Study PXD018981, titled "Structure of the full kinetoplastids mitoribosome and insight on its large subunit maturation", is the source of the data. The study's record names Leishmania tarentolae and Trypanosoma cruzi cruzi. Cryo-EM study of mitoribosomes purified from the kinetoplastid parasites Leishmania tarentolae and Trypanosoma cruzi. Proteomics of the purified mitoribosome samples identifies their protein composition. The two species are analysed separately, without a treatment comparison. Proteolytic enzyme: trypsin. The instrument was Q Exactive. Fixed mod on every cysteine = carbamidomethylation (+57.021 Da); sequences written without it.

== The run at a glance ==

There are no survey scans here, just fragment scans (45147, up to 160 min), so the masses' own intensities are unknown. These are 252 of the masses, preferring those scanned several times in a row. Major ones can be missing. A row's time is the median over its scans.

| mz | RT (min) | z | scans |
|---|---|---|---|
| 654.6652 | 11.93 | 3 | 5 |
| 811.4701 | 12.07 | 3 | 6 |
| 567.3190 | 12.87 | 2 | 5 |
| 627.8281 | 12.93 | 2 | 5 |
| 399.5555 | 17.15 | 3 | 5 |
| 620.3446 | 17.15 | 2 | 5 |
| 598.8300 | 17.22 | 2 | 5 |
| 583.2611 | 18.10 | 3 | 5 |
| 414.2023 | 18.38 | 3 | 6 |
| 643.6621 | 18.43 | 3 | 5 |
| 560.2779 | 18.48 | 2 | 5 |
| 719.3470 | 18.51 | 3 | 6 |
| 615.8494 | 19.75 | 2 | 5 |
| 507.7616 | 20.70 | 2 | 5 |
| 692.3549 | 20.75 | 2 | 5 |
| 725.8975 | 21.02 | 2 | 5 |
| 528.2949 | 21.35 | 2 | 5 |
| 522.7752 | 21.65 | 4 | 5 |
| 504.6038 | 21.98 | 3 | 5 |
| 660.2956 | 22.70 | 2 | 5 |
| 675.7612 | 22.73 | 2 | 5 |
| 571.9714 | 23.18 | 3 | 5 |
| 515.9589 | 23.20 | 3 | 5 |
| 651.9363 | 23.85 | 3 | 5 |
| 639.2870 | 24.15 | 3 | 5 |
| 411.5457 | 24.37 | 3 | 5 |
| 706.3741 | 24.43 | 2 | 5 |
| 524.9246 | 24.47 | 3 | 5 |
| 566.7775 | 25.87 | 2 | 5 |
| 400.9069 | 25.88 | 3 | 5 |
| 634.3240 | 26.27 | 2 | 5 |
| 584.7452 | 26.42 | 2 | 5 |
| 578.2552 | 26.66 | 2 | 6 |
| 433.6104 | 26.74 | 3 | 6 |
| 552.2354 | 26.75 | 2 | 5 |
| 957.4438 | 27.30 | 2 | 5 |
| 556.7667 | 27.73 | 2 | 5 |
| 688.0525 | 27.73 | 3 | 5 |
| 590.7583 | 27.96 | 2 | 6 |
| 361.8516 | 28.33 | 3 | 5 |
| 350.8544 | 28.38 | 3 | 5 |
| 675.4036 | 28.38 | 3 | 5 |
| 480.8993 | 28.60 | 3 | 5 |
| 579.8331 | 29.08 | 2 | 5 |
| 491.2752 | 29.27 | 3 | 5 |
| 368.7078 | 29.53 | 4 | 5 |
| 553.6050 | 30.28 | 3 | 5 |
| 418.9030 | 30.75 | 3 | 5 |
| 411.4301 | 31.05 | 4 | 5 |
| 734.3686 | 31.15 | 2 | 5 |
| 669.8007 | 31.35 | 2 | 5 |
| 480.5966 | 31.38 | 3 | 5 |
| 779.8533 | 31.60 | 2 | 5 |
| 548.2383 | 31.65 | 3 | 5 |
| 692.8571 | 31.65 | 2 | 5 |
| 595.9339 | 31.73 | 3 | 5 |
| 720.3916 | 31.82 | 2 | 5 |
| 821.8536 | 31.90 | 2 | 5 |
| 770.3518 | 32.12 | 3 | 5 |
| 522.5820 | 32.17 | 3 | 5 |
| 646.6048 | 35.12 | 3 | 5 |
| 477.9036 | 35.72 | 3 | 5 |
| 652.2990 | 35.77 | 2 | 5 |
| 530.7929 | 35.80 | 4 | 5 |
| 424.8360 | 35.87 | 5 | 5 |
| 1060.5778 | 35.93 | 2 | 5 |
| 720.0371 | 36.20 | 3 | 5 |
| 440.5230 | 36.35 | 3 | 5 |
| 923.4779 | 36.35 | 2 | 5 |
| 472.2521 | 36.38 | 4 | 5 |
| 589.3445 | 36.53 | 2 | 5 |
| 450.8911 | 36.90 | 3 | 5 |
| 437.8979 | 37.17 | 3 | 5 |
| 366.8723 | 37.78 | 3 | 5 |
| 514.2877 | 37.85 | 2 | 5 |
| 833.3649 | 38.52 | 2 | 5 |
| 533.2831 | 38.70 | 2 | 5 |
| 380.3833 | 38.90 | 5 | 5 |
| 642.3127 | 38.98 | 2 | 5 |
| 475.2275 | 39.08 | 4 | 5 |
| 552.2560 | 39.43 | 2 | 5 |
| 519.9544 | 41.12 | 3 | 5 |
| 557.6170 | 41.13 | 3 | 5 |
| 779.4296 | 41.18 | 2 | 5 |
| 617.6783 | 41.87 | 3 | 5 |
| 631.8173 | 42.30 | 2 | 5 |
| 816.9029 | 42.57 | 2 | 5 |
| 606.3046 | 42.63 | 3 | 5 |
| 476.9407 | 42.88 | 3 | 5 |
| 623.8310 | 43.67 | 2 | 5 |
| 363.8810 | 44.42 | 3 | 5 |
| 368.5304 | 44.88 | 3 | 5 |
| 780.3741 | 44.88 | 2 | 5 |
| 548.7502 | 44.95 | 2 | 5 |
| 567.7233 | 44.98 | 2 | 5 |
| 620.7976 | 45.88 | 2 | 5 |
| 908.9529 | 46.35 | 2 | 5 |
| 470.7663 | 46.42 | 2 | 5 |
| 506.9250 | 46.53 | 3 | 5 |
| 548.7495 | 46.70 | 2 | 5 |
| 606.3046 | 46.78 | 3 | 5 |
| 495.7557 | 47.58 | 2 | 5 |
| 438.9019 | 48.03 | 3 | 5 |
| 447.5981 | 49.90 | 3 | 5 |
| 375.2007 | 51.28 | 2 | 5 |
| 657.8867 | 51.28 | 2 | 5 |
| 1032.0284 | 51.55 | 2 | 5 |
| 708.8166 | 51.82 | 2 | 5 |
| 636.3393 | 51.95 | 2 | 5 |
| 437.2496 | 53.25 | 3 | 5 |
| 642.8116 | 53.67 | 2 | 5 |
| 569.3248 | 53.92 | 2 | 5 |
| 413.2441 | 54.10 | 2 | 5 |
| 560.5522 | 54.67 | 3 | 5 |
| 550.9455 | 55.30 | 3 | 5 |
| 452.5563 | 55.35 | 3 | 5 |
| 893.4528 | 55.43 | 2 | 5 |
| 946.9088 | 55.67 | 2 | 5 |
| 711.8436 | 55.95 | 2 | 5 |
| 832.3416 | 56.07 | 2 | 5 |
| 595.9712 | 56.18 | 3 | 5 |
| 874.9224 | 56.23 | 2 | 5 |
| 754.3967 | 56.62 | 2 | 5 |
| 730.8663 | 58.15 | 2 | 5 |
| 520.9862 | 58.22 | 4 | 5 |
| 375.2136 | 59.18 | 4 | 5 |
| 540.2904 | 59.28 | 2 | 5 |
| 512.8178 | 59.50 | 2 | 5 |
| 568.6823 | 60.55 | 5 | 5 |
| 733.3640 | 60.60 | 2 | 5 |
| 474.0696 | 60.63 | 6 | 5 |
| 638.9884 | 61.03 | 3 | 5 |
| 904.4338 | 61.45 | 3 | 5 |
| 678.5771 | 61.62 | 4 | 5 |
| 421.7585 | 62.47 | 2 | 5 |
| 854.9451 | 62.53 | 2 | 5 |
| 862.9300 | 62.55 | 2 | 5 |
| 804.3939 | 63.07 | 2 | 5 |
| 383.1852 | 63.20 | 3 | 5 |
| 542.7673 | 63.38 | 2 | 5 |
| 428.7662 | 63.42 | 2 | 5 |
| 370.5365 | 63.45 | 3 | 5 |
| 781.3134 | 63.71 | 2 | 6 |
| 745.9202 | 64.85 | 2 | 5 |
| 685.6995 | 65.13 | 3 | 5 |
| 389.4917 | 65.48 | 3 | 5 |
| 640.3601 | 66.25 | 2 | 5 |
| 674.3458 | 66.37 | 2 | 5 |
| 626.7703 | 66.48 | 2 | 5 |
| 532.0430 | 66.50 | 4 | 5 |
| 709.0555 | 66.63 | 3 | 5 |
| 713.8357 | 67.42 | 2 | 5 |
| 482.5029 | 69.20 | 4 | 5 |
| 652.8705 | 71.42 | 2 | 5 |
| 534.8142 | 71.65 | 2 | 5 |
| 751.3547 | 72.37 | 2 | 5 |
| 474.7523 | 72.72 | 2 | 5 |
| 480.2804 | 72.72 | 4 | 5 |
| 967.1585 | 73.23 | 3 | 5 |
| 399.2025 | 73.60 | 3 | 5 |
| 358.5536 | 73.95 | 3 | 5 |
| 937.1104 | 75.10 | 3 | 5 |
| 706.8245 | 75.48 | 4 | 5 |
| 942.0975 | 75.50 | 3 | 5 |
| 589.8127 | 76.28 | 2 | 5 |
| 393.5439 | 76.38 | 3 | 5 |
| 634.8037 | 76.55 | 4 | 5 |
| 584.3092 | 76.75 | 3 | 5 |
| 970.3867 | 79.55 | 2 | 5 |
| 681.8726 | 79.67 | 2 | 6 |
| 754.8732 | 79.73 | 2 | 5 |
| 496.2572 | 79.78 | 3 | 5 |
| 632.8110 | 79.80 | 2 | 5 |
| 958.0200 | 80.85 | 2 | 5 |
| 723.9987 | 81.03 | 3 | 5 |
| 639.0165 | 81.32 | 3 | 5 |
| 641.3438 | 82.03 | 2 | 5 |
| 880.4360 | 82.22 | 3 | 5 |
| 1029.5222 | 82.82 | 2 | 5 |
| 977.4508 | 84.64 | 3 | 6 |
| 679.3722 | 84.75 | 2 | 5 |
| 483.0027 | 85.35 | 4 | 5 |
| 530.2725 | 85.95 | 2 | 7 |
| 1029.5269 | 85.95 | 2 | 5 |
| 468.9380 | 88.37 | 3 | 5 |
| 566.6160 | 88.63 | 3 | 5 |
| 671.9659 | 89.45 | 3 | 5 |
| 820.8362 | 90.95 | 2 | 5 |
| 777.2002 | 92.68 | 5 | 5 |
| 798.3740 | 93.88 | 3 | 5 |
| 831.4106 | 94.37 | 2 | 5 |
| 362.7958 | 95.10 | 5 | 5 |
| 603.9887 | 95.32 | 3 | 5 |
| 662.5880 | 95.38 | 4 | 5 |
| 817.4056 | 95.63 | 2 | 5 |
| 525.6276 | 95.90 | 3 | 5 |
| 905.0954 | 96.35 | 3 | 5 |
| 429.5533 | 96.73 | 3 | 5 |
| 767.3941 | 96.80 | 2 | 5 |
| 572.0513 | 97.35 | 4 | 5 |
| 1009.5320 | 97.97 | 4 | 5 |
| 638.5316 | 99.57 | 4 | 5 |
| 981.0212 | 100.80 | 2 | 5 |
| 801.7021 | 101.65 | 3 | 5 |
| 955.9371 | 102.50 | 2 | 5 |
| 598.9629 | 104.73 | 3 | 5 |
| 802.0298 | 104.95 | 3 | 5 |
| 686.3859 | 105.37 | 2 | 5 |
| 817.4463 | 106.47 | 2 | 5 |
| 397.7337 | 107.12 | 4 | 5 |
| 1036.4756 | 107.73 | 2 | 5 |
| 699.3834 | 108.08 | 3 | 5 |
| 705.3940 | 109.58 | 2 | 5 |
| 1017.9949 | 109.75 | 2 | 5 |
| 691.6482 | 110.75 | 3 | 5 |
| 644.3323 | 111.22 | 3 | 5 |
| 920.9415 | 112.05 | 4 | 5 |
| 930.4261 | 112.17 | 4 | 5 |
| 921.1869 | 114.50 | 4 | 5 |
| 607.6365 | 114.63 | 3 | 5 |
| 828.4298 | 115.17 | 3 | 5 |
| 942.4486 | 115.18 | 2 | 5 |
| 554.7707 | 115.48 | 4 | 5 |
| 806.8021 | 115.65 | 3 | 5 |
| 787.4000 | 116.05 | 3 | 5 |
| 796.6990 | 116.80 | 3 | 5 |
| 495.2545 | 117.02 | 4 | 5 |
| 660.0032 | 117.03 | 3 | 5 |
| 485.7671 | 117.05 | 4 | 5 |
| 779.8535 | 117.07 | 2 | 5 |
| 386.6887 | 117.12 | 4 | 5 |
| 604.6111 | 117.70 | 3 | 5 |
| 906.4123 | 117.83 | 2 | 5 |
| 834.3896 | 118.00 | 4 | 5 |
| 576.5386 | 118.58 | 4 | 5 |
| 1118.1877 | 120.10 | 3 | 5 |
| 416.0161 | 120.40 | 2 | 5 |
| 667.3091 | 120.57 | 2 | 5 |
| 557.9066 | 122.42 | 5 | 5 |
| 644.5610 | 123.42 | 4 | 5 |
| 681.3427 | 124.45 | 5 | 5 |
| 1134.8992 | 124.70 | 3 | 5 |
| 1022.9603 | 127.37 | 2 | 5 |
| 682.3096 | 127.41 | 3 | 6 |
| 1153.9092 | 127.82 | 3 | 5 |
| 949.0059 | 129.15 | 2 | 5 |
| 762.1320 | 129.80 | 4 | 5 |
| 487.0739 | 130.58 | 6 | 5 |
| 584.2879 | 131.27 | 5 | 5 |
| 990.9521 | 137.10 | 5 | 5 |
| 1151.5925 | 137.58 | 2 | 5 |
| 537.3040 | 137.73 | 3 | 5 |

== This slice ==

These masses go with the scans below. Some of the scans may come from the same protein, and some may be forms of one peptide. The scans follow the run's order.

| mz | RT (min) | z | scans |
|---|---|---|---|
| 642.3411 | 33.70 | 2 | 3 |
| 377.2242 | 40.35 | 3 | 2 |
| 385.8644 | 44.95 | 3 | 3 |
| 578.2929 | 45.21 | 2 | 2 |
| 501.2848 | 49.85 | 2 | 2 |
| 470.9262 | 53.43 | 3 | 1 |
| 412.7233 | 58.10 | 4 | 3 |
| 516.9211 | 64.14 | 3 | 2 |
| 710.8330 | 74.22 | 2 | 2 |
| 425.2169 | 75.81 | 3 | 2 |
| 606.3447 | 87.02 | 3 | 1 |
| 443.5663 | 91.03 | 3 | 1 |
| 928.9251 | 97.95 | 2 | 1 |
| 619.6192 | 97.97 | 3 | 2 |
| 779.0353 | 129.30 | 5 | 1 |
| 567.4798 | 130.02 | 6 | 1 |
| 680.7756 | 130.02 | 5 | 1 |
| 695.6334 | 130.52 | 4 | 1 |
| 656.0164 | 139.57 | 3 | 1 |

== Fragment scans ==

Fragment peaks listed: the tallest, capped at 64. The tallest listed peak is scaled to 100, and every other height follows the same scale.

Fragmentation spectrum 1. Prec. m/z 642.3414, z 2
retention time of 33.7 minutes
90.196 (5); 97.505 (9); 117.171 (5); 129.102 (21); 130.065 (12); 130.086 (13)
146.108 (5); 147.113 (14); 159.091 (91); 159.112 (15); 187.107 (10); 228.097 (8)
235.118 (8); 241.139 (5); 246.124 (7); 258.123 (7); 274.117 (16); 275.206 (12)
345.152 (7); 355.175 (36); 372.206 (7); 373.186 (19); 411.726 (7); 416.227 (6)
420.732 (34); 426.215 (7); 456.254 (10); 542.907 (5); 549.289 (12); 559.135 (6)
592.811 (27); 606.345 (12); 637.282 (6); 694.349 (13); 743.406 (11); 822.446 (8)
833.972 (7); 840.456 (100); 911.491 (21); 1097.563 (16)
Peptide call: VSWAPHTTEKK, high, 99%
Source protein: Uncharacterized protein (LtaPh_1802151, A0A640KF99, Leishmania tarentolae)
Marked peaks: 147.113 y1, 275.206 y2, 606.345 y5, 743.406 y6, 372.206 y6++, 840.456 y7, 420.732 y7++, 911.491 y8, 456.254 y8++, 1097.563 y9, 549.289 y9++, 592.811 y10++, 187.107 b2, 373.186 b3, 129.102 y1-H2O, 130.086 y1-NH3, 822.446 y7-H2O, 411.726 y7-H2O++, 355.175 b3-H2O, 426.215 b4-H2O, 159.112 a2, 235.118 PH internal, 246.124 SW-CO internal, 258.123 WA internal, 274.117 SW internal, 694.349 PHTTEK internal, 159.091 immonium W

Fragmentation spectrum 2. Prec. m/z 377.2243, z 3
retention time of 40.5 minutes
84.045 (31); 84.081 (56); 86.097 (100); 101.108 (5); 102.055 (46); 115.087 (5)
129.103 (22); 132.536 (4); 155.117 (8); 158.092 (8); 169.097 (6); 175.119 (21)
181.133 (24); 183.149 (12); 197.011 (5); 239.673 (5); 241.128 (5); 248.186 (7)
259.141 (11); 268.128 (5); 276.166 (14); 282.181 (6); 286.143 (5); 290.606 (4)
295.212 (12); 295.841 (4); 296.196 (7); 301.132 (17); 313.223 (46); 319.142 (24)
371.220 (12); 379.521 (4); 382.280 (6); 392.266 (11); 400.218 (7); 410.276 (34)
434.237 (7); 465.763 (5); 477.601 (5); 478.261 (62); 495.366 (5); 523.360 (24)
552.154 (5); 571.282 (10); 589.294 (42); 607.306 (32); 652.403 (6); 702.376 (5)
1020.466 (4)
Peptide call: KLAPIETTTR, high, 99%
Source protein: Small ribosomal subunit protein mS41 (C3747_40g215, A0A2V2X0A3, Trypanosoma cruzi)
Marked peaks: 175.119 y1, 276.166 y2, 478.261 y4, 607.306 y5, 313.223 b3, 410.276 b4, 523.360 b5, 652.403 b6, 158.092 y1-NH3, 259.141 y2-NH3, 589.294 y5-H2O, 702.376 y6-H2O, 400.218 y7-H2O++, 295.212 b3-H2O, 296.196 b3-NH3, 392.266 b4-H2O, 101.108 a1, 382.280 a4, 495.366 a5, 371.220 p-H2O+++, 169.097 AP internal, 282.181 LAP internal, 84.045 immonium E-H2O, 84.081 immonium K-NH3, 86.097 immonium L/I, 102.055 immonium E

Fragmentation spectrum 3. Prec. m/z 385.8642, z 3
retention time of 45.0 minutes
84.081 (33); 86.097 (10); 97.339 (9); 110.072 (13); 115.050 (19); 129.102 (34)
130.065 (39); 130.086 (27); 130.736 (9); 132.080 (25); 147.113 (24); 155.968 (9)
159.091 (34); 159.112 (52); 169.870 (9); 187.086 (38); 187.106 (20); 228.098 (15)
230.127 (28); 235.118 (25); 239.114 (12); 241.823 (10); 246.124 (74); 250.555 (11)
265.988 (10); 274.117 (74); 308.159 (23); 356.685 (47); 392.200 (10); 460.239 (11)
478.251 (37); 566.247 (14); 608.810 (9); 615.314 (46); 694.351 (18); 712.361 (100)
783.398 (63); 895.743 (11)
Compared with scan 1, the neutral mass is about 128.10 Da lighter. The peaks in common include scan 1's b2 and y1. Moved by the same mass, divided by the ion's charge: scan 1's y5 to 478.251 (y4 here), y6 to 615.314 (y5 here), y6++ to 308.159 (y5++ here), y7 to 712.361 (y6 here), y7++ to 356.685 (y6++ here).
Peptide call: VSWAPHTTEK, high, 99%
Source protein: Uncharacterized protein (LtaPh_1802151, A0A640KF99, Leishmania tarentolae)
Marked peaks: 147.113 y1, 478.251 y4, 615.314 y5, 308.159 y5++, 712.361 y6, 356.685 y6++, 783.398 y7, 392.200 y7++, 187.106 b2, 129.102 y1-H2O, 130.086 y1-NH3, 460.239 y4-H2O, 694.351 y6-H2O, 159.112 a2, 235.118 PH internal, 239.114 HT internal, 246.124 SW-CO internal, 274.117 SW internal, 84.081 immonium K-NH3, 110.072 immonium H, 159.091 immonium W

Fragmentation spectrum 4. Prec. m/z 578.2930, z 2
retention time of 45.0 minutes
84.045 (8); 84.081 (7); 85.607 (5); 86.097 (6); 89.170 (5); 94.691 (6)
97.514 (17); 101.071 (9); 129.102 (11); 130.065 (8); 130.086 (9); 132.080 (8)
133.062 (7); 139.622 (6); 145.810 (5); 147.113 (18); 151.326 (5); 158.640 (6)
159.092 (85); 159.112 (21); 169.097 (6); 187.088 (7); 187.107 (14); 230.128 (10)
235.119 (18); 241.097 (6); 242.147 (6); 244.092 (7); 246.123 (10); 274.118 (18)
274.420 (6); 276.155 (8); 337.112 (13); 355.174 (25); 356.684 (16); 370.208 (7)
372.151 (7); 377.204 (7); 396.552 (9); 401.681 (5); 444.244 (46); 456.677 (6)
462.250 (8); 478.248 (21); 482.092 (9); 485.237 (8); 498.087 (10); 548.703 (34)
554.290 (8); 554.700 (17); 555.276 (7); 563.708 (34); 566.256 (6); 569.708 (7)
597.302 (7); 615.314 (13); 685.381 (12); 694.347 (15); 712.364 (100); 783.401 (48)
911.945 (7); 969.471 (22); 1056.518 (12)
Same neutral mass as scan 3, at another charge and at about the same time. The peaks in common include that scan's b2, y1, y4, y5, y6, y6++ and y7.
Peptide call: VSWAPHTTEK, high, 99%
Source protein: Uncharacterized protein (LtaPh_1802151, A0A640KF99, Leishmania tarentolae)
Marked peaks: 147.113 y1, 276.155 y2, 377.204 y3, 478.248 y4, 615.314 y5, 712.364 y6, 356.684 y6++, 783.401 y7, 969.471 y8, 485.237 y8++, 1056.518 y9, 187.107 b2, 129.102 y1-H2O, 130.086 y1-NH3, 597.302 y5-H2O, 694.347 y6-H2O, 169.097 b2-H2O, 355.174 b3-H2O, 159.112 a2, 235.119 PH internal, 246.123 SW-CO internal, 274.118 SW internal, 566.256 PHTTE internal, 84.045 immonium E-H2O, 84.081 immonium K-NH3, 159.092 immonium W

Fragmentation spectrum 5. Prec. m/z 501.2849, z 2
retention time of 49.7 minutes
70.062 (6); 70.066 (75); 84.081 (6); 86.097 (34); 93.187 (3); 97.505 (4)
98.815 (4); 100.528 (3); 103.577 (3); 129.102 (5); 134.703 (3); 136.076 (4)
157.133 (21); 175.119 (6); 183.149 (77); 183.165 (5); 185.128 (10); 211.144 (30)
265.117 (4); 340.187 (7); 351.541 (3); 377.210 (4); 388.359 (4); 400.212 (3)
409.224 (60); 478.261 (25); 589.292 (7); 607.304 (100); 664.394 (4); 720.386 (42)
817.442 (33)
Against scan 2, this peptide measures about 128.10 Da lighter. Shared peaks include scan 2's y1, y4 and y5. Shifted by that mass: that scan's b3 to 185.128 (b2 here).
Peptide call: LAPIETTTR, high, 99%
Source protein: Small ribosomal subunit protein mS41 (C3747_40g215, A0A2V2X0A3, Trypanosoma cruzi)
Marked peaks: 175.119 y1, 377.210 y3, 478.261 y4, 607.304 y5, 720.386 y6, 817.442 y7, 409.224 y7++, 185.128 b2, 589.292 y5-H2O, 157.133 a2, 183.149 PI-CO internal, 211.144 PI internal, 340.187 PIE internal, 70.066 immonium P, 86.097 immonium L/I

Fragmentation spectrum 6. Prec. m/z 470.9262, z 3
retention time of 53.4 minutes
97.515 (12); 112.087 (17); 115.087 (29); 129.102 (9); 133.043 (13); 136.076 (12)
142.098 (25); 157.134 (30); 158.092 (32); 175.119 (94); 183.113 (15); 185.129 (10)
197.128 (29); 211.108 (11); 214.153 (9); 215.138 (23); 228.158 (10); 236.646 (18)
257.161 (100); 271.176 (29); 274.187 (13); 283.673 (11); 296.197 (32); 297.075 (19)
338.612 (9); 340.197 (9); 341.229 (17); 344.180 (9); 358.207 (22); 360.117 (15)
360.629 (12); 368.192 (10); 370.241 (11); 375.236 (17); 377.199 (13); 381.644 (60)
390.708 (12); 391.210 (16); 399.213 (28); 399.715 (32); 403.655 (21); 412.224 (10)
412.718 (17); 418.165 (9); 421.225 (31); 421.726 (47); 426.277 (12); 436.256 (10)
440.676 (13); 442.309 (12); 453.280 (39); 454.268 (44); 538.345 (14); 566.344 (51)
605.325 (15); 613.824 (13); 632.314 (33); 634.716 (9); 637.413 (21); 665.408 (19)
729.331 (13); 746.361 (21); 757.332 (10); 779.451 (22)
Peptide call: ALRPQVNCPTVR, high, 99%
Source protein: 60S ribosomal protein L13, putative (LtaPh_2926700, A0A640KLE2, Leishmania tarentolae)
Marked peaks: 175.119 y1, 274.187 y2, 375.236 y3, 236.646 y4++, 632.314 y5, 746.361 y6, 613.824 y10++, 185.129 b2, 341.229 b3, 566.344 b5, 283.673 b5++, 665.408 b6, 779.451 b7, 158.092 y1-NH3, 257.161 y2-NH3, 358.207 y3-NH3, 729.331 y6-NH3, 157.134 a2, 538.345 a5, 637.413 a6, 112.087 immonium R-NH3, 133.043 immonium C(cam)

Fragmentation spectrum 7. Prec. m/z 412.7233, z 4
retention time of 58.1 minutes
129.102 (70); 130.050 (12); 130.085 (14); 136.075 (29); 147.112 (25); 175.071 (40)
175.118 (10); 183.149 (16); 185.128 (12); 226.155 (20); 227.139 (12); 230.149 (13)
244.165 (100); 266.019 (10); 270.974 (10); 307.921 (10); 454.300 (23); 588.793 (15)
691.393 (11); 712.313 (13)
Peptide call: no peptide assigned

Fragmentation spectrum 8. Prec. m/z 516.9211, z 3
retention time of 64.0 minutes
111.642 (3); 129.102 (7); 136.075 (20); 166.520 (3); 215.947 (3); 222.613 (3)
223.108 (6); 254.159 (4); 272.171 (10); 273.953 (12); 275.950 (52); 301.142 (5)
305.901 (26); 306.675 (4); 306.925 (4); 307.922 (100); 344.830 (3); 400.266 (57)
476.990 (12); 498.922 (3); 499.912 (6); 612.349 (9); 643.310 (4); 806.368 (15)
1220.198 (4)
Peptide call: SYKYTYMPDPRK, fairly high, 90%
Source protein: Small ribosomal subunit protein mS41 (C3747_40g215, A0A2V2X0A3, Trypanosoma cruzi)
Marked peaks: 400.266 y3, 612.349 y5, 306.675 y5++, 643.310 b5, 806.368 b6, 129.102 y1-H2O, 223.108 a2, 136.075 immonium Y

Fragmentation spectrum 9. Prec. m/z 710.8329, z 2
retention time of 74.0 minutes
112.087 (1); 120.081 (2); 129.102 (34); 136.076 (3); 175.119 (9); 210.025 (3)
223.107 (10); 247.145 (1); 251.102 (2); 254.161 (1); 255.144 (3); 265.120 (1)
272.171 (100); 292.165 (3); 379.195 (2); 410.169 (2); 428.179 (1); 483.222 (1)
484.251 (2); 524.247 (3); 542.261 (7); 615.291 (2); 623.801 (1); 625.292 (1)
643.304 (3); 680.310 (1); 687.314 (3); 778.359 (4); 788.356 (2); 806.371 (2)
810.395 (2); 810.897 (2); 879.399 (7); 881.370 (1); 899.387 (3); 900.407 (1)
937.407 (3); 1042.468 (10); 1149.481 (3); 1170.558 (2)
Relative to scan 8, the neutral mass is about 128.09 Da lighter. The peaks in common include scan 8's b5 and b6. Moved by the same mass: scan 8's y3 to 272.171 (y2 here), y5 to 484.251 (y4 here).
Peptide call: SYKYTYMPDPR, high, 99%
Source protein: Small ribosomal subunit protein mS41 (C3747_40g215, A0A2V2X0A3, Trypanosoma cruzi)
Marked peaks: 175.119 y1, 272.171 y2, 484.251 y4, 615.291 y5, 778.359 y6, 879.399 y7, 1042.468 y8, 1170.558 y9, 251.102 b2, 379.195 b3, 542.261 b4, 643.304 b5, 806.371 b6, 937.407 b7, 1149.481 b9, 254.161 y2-H2O, 255.144 y2-NH3, 524.247 b4-H2O, 625.292 b5-H2O, 788.356 b6-H2O, 223.107 a2, 265.120 YT internal, 292.165 YK internal, 410.169 YTY-H2O internal, 428.179 YTY internal, 112.087 immonium R-NH3, 136.076 immonium Y

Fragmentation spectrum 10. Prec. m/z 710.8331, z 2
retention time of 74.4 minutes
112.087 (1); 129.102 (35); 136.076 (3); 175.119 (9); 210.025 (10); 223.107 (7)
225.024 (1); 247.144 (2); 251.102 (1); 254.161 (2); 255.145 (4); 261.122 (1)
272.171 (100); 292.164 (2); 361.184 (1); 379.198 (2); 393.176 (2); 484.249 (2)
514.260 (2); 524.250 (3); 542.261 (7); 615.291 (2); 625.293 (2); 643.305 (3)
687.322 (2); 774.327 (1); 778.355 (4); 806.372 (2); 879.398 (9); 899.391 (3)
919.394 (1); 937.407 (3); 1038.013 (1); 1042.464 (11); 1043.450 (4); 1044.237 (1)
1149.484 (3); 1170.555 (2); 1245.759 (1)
The same precursor as scan 9 and at about the same time. The peaks in common include scan 9's y1, y2, y4, y5, y6, y7, y8 and y9.
Peptide call: SYKYTYMPDPR, high, 99%
Source protein: Small ribosomal subunit protein mS41 (C3747_40g215, A0A2V2X0A3, Trypanosoma cruzi)
Marked peaks: 175.119 y1, 272.171 y2, 484.249 y4, 615.291 y5, 778.355 y6, 879.398 y7, 1042.464 y8, 1170.555 y9, 251.102 b2, 379.198 b3, 542.261 b4, 643.305 b5, 806.372 b6, 937.407 b7, 1149.484 b9, 254.161 y2-H2O, 255.145 y2-NH3, 361.184 b3-H2O, 524.250 b4-H2O, 625.293 b5-H2O, 919.394 b7-H2O, 223.107 a2, 292.164 YK internal, 112.087 immonium R-NH3, 136.076 immonium Y

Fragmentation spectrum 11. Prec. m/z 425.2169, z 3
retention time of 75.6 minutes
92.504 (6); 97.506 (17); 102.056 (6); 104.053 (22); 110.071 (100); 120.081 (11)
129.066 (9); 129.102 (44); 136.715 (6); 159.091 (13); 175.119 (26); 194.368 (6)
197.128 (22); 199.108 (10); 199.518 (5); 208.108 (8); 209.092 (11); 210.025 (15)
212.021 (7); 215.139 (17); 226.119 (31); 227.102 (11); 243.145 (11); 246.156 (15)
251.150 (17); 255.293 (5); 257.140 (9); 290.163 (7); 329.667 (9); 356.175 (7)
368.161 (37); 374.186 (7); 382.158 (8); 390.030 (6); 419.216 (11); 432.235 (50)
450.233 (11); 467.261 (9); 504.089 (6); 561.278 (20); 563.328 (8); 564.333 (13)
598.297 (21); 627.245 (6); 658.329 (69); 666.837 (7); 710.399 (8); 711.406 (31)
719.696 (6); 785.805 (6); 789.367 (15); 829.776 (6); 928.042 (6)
Peptide call: EINKMPEWAR, high, 99%
Source protein: Small ribosomal subunit protein mS41 (C3747_40g215, A0A2V2X0A3, Trypanosoma cruzi)
Marked peaks: 175.119 y1, 246.156 y2, 432.235 y3, 561.278 y4, 658.329 y5, 329.667 y5++, 789.367 y6, 208.108 y3-NH3++, 450.233 y7-H2O++, 467.261 b4-H2O, 598.297 b5-H2O, 102.056 a1, 215.139 a2, 419.216 p-H2O+++, 374.186 NKM internal, 104.053 immonium M, 159.091 immonium W

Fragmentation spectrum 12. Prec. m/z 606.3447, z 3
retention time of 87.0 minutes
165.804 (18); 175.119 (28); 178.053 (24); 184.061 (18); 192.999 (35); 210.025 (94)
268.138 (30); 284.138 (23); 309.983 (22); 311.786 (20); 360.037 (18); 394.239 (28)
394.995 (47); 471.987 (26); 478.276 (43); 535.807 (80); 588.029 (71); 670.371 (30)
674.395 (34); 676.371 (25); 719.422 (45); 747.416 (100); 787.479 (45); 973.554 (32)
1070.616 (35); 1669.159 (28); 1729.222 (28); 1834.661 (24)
Peptide call: [Gln->pyro-Glu]-QRPLPTAPWLQDKKR, high, 99%
Source protein: Uncharacterized protein (C3747_10g434, A0A2V2XH76, Trypanosoma cruzi)
Marked peaks: 175.119 y1, 674.395 y5, 787.479 y6, 394.239 y6++, 973.554 y7, 1070.616 y8, 535.807 y8++, 670.371 y11++, 268.138 b2, 478.276 b4, 676.371 b6, 747.416 b7, 719.422 a7, 284.138 PW internal

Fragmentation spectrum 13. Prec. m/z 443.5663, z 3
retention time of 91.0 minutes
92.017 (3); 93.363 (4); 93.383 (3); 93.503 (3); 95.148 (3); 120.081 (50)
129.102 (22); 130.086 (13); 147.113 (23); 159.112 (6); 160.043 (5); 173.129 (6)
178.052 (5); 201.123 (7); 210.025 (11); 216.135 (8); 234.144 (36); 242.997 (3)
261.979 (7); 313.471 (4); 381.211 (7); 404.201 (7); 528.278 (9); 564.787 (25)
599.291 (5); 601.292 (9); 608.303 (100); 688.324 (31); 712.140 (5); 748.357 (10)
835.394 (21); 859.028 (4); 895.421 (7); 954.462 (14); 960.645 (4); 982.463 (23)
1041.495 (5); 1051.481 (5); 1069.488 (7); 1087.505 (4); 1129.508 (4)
Peptide call: LSVRTEDFFSK, high, 99%
Source protein: Uncharacterized protein (LtaPh_1802151, A0A640KF99, Leishmania tarentolae)
Marked peaks: 147.113 y1, 234.144 y2, 381.211 y3, 528.278 y4, 564.787 y9++, 608.303 y10++, 201.123 b2, 129.102 y1-H2O, 130.086 y1-NH3, 216.135 y2-H2O, 173.129 a2, 120.081 immonium F

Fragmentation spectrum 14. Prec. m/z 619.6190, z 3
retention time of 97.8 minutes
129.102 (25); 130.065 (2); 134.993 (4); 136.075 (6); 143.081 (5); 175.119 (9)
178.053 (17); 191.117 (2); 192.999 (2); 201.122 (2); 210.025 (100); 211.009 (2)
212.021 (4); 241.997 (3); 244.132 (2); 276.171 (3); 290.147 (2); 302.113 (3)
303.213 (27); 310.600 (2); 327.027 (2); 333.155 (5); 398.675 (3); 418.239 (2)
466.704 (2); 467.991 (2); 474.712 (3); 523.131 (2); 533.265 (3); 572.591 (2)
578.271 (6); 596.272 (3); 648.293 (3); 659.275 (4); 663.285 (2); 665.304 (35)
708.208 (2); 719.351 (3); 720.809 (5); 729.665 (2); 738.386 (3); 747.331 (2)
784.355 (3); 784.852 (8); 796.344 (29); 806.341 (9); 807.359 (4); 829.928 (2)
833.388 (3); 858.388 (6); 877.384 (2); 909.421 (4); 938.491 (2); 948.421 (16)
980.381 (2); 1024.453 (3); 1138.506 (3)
Peptide call: AAFKDWNDLMSCDKR, high, 99%
Source protein: Small ribosomal subunit protein mS41 (C3747_40g215, A0A2V2X0A3, Trypanosoma cruzi)
Marked peaks: 175.119 y1, 303.213 y2, 578.271 y4, 665.304 y5, 333.155 y5++, 796.344 y6, 398.675 y6++, 909.421 y7, 1024.453 y8, 1138.506 y9, 784.355 y12++, 143.081 b2, 290.147 b3, 418.239 b4, 533.265 b5, 719.351 b6, 833.388 b7, 948.421 b8, 474.712 b8++

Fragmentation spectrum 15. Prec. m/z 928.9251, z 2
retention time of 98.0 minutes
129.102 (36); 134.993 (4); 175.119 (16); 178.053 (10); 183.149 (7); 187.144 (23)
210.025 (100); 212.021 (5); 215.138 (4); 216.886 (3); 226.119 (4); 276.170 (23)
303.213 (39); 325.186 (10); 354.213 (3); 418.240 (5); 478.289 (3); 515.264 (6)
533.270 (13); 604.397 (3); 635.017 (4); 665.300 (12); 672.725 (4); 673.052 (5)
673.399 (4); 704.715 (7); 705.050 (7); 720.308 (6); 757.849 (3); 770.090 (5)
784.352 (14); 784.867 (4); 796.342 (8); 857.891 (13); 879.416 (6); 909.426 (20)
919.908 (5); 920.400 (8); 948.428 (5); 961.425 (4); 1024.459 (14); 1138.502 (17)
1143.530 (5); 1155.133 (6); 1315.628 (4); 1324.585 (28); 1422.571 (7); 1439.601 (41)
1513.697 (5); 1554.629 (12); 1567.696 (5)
Same neutral mass as scan 14, in a different charge state and at about the same time. Recurring here: scan 14's y1, y2, y5, y6, y7, y8, y9 and y12++.
Peptide call: AAFKDWNDLMSCDKR, high, 99%
Source protein: Small ribosomal subunit protein mS41 (C3747_40g215, A0A2V2X0A3, Trypanosoma cruzi)
Marked peaks: 175.119 y1, 303.213 y2, 665.300 y5, 796.342 y6, 909.426 y7, 1024.459 y8, 1138.502 y9, 1324.585 y10, 1567.696 y12, 784.352 y12++, 857.891 y13++, 418.240 b4, 533.270 b5, 948.428 b8, 1439.601 b12, 720.308 b12++, 1554.629 b13, 515.264 b5-H2O, 1422.571 b12-NH3, 919.908 p-H2O++, 920.400 p-NH3++, 276.170 FK internal

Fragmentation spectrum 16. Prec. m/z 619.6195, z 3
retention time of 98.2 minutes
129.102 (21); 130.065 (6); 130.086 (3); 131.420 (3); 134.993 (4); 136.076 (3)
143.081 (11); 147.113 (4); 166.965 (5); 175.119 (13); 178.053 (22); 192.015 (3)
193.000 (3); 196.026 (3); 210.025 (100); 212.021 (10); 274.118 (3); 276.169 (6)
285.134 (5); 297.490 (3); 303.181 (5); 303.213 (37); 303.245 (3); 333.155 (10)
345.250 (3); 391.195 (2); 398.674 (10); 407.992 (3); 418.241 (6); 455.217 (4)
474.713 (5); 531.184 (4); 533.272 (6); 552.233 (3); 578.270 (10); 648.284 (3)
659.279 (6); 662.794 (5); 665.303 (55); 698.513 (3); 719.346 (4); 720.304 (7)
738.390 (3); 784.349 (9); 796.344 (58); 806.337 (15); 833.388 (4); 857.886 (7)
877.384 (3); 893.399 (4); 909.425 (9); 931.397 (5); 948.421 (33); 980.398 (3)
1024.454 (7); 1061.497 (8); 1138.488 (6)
The same neutral mass as scan 15, in a different charge state and at about the same time. The peaks in common include scan 15's y2, y5, y6, y7, y8, y9, y12++ and y13++.
Peptide call: AAFKDWNDLMSCDKR, high, 99%
Source protein: Small ribosomal subunit protein mS41 (C3747_40g215, A0A2V2X0A3, Trypanosoma cruzi)
Marked peaks: 175.119 y1, 303.213 y2, 578.270 y4, 665.303 y5, 333.155 y5++, 796.344 y6, 398.674 y6++, 909.425 y7, 455.217 y7++, 1024.454 y8, 1138.488 y9, 662.794 y10++, 784.349 y12++, 857.886 y13++, 893.399 y14++, 143.081 b2, 418.241 b4, 533.272 b5, 719.346 b6, 833.388 b7, 948.421 b8, 474.713 b8++, 1061.497 b9, 720.304 b12++, 648.284 y5-NH3, 931.397 b8-NH3, 276.169 FK internal, 391.195 FKD internal, 531.184 DWND internal

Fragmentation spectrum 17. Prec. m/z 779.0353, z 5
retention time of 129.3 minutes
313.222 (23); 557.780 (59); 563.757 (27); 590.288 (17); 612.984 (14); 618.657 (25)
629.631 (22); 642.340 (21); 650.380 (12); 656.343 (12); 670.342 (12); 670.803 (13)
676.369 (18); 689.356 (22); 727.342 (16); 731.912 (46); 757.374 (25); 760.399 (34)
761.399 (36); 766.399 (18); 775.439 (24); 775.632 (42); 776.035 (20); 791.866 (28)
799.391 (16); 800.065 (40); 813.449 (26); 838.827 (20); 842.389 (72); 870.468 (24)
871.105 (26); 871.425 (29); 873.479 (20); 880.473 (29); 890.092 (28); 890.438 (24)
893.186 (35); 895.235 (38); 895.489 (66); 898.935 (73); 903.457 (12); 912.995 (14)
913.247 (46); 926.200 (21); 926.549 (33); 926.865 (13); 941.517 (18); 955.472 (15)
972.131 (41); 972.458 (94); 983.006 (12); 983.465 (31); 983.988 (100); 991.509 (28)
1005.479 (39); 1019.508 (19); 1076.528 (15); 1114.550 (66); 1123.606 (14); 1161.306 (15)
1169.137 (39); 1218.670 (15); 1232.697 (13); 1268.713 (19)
Peptide call: KLAPIETTTRSEILPLVIRPPTSYVPNHETFLEK isolated at M+1, low, 60%
Source protein: Small ribosomal subunit protein mS41 (C3747_40g215, A0A2V2X0A3, Trypanosoma cruzi), if the peptide is right
Marked peaks: 766.399 y6, 903.457 y7, 1114.550 y9, 557.780 y9++, 1169.137 y20++, 313.222 b3, 838.827 b23+++, 893.186 b24+++, 926.200 b25+++, 871.425 y15-NH3++, 775.439 p-NH3^5

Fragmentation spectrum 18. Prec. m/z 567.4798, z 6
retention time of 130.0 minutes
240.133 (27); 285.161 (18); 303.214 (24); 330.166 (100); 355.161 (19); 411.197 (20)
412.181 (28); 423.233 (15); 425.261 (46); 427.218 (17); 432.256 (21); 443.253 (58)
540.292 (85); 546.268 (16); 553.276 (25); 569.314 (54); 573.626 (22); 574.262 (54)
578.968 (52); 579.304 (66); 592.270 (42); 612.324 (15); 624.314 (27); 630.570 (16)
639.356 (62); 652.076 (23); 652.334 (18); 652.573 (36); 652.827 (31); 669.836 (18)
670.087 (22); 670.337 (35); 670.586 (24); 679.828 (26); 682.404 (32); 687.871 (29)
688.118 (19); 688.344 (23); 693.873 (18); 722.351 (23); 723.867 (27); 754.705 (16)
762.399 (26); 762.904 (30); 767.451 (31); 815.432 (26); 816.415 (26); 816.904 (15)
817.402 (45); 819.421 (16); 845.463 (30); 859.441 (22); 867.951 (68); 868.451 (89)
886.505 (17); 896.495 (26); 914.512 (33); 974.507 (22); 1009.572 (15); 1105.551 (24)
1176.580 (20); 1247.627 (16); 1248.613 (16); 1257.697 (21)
Peptide call: SEILPLVIRPPTSYVPNHETFLEKVDIHR, fairly high, 90%
Source protein: Small ribosomal subunit protein mS41 (C3747_40g215, A0A2V2X0A3, Trypanosoma cruzi)
Marked peaks: 425.261 y3, 639.356 y5, 767.451 y6, 896.495 y7, 1009.572 y8, 1257.697 y10, 693.873 y11++, 762.399 y12++, 819.421 y13++, 867.951 y14++, 578.968 y14+++, 330.166 b3, 443.253 b4, 859.441 y14-NH3++, 579.304 y14+++ isotope, 762.904 y12++ isotope, 868.451 y14++ isotope

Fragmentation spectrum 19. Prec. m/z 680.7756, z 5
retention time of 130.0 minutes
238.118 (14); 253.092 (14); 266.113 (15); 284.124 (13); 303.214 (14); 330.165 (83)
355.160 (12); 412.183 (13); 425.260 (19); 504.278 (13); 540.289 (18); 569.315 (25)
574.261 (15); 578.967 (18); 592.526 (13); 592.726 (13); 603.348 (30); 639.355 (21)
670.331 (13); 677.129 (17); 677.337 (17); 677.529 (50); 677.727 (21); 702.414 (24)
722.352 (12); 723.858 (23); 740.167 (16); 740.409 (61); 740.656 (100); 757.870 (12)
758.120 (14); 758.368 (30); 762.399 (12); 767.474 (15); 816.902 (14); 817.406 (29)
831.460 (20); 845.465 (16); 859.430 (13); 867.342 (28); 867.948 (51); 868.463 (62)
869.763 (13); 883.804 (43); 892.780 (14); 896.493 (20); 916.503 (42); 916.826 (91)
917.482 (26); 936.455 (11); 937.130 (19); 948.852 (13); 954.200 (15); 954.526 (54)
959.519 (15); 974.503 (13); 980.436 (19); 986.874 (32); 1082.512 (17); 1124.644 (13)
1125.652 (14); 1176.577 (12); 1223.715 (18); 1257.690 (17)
Same neutral mass as scan 18, at another charge and at about the same time. Shared peaks include that scan's b3, y3, y5, y7, y10, y12++, y14++ and y14+++.
Peptide call: SEILPLVIRPPTSYVPNHETFLEKVDIHR, fairly high, 90%
Source protein: Small ribosomal subunit protein mS41 (C3747_40g215, A0A2V2X0A3, Trypanosoma cruzi)
Marked peaks: 425.260 y3, 540.289 y4, 639.355 y5, 896.493 y7, 1257.690 y10, 762.399 y12++, 867.948 y14++, 578.967 y14+++, 917.482 y15++, 330.165 b3, 702.414 b13++, 859.430 y14-NH3++

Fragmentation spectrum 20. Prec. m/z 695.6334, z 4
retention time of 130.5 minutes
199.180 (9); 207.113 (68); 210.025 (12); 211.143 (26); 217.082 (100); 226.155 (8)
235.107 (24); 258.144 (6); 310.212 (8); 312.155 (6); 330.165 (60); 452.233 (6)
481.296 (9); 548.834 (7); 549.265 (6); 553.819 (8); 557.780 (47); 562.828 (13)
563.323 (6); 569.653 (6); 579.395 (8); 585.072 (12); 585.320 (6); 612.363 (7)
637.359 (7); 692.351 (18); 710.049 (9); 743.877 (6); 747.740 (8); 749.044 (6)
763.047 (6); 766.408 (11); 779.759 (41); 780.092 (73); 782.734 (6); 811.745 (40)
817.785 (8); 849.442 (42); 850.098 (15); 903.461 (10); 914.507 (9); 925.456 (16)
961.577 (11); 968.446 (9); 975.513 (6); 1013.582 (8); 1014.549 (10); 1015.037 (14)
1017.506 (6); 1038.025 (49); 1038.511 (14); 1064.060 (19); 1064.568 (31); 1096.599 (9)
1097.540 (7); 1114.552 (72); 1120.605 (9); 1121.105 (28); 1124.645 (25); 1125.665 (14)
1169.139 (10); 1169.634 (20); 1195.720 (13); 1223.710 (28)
Against scan 18, this peptide measures about 620.33 Da lighter. The peaks in common include that scan's b3. Moved by the same mass, divided by the ion's charge: scan 18's y10 to 637.359 (y5 here), y12++ to 452.233 (y7++ here), y14++ to 557.780 (y9++ here).
Peptide call: SEILPLVIRPPTSYVPNHETFLEK, fairly high, 90%
Source protein: Small ribosomal subunit protein mS41 (C3747_40g215, A0A2V2X0A3, Trypanosoma cruzi)
Marked peaks: 637.359 y5, 766.408 y6, 903.461 y7, 452.233 y7++, 1017.506 y8, 1114.552 y9, 557.780 y9++, 1014.549 y17++, 1064.060 y18++, 1120.605 y19++, 1169.139 y20++, 779.759 y20+++, 217.082 b2, 330.165 b3, 258.144 y2-H2O, 1097.540 y9-NH3, 549.265 y9-NH3++, 312.155 b3-H2O, 310.212 PLV internal, 579.395 PLVIR internal, 780.092 y20+++ isotope, 1064.568 y18++ isotope, 1169.634 y20++ isotope

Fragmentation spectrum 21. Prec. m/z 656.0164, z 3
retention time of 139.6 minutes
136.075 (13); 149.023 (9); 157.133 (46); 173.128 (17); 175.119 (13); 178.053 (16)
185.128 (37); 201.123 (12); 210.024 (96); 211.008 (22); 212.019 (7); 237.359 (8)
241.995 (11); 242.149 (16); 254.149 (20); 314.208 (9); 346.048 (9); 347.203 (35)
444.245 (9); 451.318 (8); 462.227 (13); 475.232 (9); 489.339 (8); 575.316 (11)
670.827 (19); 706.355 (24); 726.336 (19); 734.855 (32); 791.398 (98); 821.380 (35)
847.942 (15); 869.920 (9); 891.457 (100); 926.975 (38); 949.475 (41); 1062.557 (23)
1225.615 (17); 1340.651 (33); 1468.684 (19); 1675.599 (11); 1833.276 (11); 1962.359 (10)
Peptide call: LASLLQDYLKDMIDATR, high, 99%
Source protein: Uncharacterized protein (C3747_10g434, A0A2V2XH76, Trypanosoma cruzi)
Marked peaks: 175.119 y1, 347.203 y3, 462.227 y4, 575.316 y5, 706.355 y6, 821.380 y7, 949.475 y8, 1062.557 y9, 1225.615 y10, 1340.651 y11, 670.827 y11++, 734.855 y12++, 791.398 y13++, 847.942 y14++, 891.457 y15++, 926.975 y16++, 185.128 b2, 726.336 y12-NH3++, 254.149 b3-H2O, 157.133 a2, 173.128 SL-CO internal, 201.123 SL internal, 242.149 LQ internal, 314.208 SLL internal, 136.075 immonium Y

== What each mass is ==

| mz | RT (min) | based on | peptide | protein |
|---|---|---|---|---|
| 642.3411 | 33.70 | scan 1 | VSWAPHTTEKK | Uncharacterized protein (A0A640KF99) |
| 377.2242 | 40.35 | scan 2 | KLAPIETTTR | Small ribosomal subunit protein mS41 (A0A2V2X0A3) |
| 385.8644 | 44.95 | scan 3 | VSWAPHTTEK | Uncharacterized protein (A0A640KF99) |
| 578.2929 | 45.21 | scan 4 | VSWAPHTTEK | Uncharacterized protein (A0A640KF99) |
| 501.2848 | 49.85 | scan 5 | LAPIETTTR | Small ribosomal subunit protein mS41 (A0A2V2X0A3) |
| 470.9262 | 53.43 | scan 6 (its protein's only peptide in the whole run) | ALRPQVNCPTVR | 60S ribosomal protein L13, putative (A0A640KLE2) (rests on one peptide) |
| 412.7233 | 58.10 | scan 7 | unlabelled | - |
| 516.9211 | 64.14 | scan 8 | SYKYTYMPDPRK | Small ribosomal subunit protein mS41 (A0A2V2X0A3) |
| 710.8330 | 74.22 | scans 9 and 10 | SYKYTYMPDPR | Small ribosomal subunit protein mS41 (A0A2V2X0A3) |
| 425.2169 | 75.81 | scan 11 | EINKMPEWAR | Small ribosomal subunit protein mS41 (A0A2V2X0A3) |
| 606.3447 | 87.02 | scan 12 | [Gln->pyro-Glu]-QRPLPTAPWLQDKKR | Uncharacterized protein (A0A2V2XH76) |
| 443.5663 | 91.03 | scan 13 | LSVRTEDFFSK | Uncharacterized protein (A0A640KF99) |
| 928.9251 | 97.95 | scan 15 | AAFKDWNDLMSCDKR | Small ribosomal subunit protein mS41 (A0A2V2X0A3) |
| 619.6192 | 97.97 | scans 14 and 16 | AAFKDWNDLMSCDKR | Small ribosomal subunit protein mS41 (A0A2V2X0A3) |
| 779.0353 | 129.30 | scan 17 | KLAPIETTTRSEILPLVIRPPTSYVPNHETFLEK isolated at M+1 (uncertain) | Small ribosomal subunit protein mS41 (A0A2V2X0A3), if the peptide is right |
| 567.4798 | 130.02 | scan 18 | SEILPLVIRPPTSYVPNHETFLEKVDIHR | Small ribosomal subunit protein mS41 (A0A2V2X0A3) |
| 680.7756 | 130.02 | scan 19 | SEILPLVIRPPTSYVPNHETFLEKVDIHR | Small ribosomal subunit protein mS41 (A0A2V2X0A3) |
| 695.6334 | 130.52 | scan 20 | SEILPLVIRPPTSYVPNHETFLEK | Small ribosomal subunit protein mS41 (A0A2V2X0A3) |
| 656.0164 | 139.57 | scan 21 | LASLLQDYLKDMIDATR | Uncharacterized protein (A0A2V2XH76) |

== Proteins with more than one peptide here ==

- Scans 1, 3, 4 and 13: 3 peptides of Uncharacterized protein (LtaPh_1802151, A0A640KF99, Leishmania tarentolae). These scans cover residues 32-42 and 51-61 of its 118 residues.
- Scans 2, 5, 8, 9, 10, 11, 14, 15, 16, 18, 19 and 20: 8 peptides of Small ribosomal subunit protein mS41 (C3747_40g215, A0A2V2X0A3, Trypanosoma cruzi). These scans cover residues 17-66, 75-89 and 166-175 of its 186 residues. Scan 17 may belong here too.
- Scans 12 and 21: 2 peptides of Uncharacterized protein (C3747_10g434, A0A2V2XH76, Trypanosoma cruzi). These scans cover residues 56-70 and 98-114 of its 416 residues.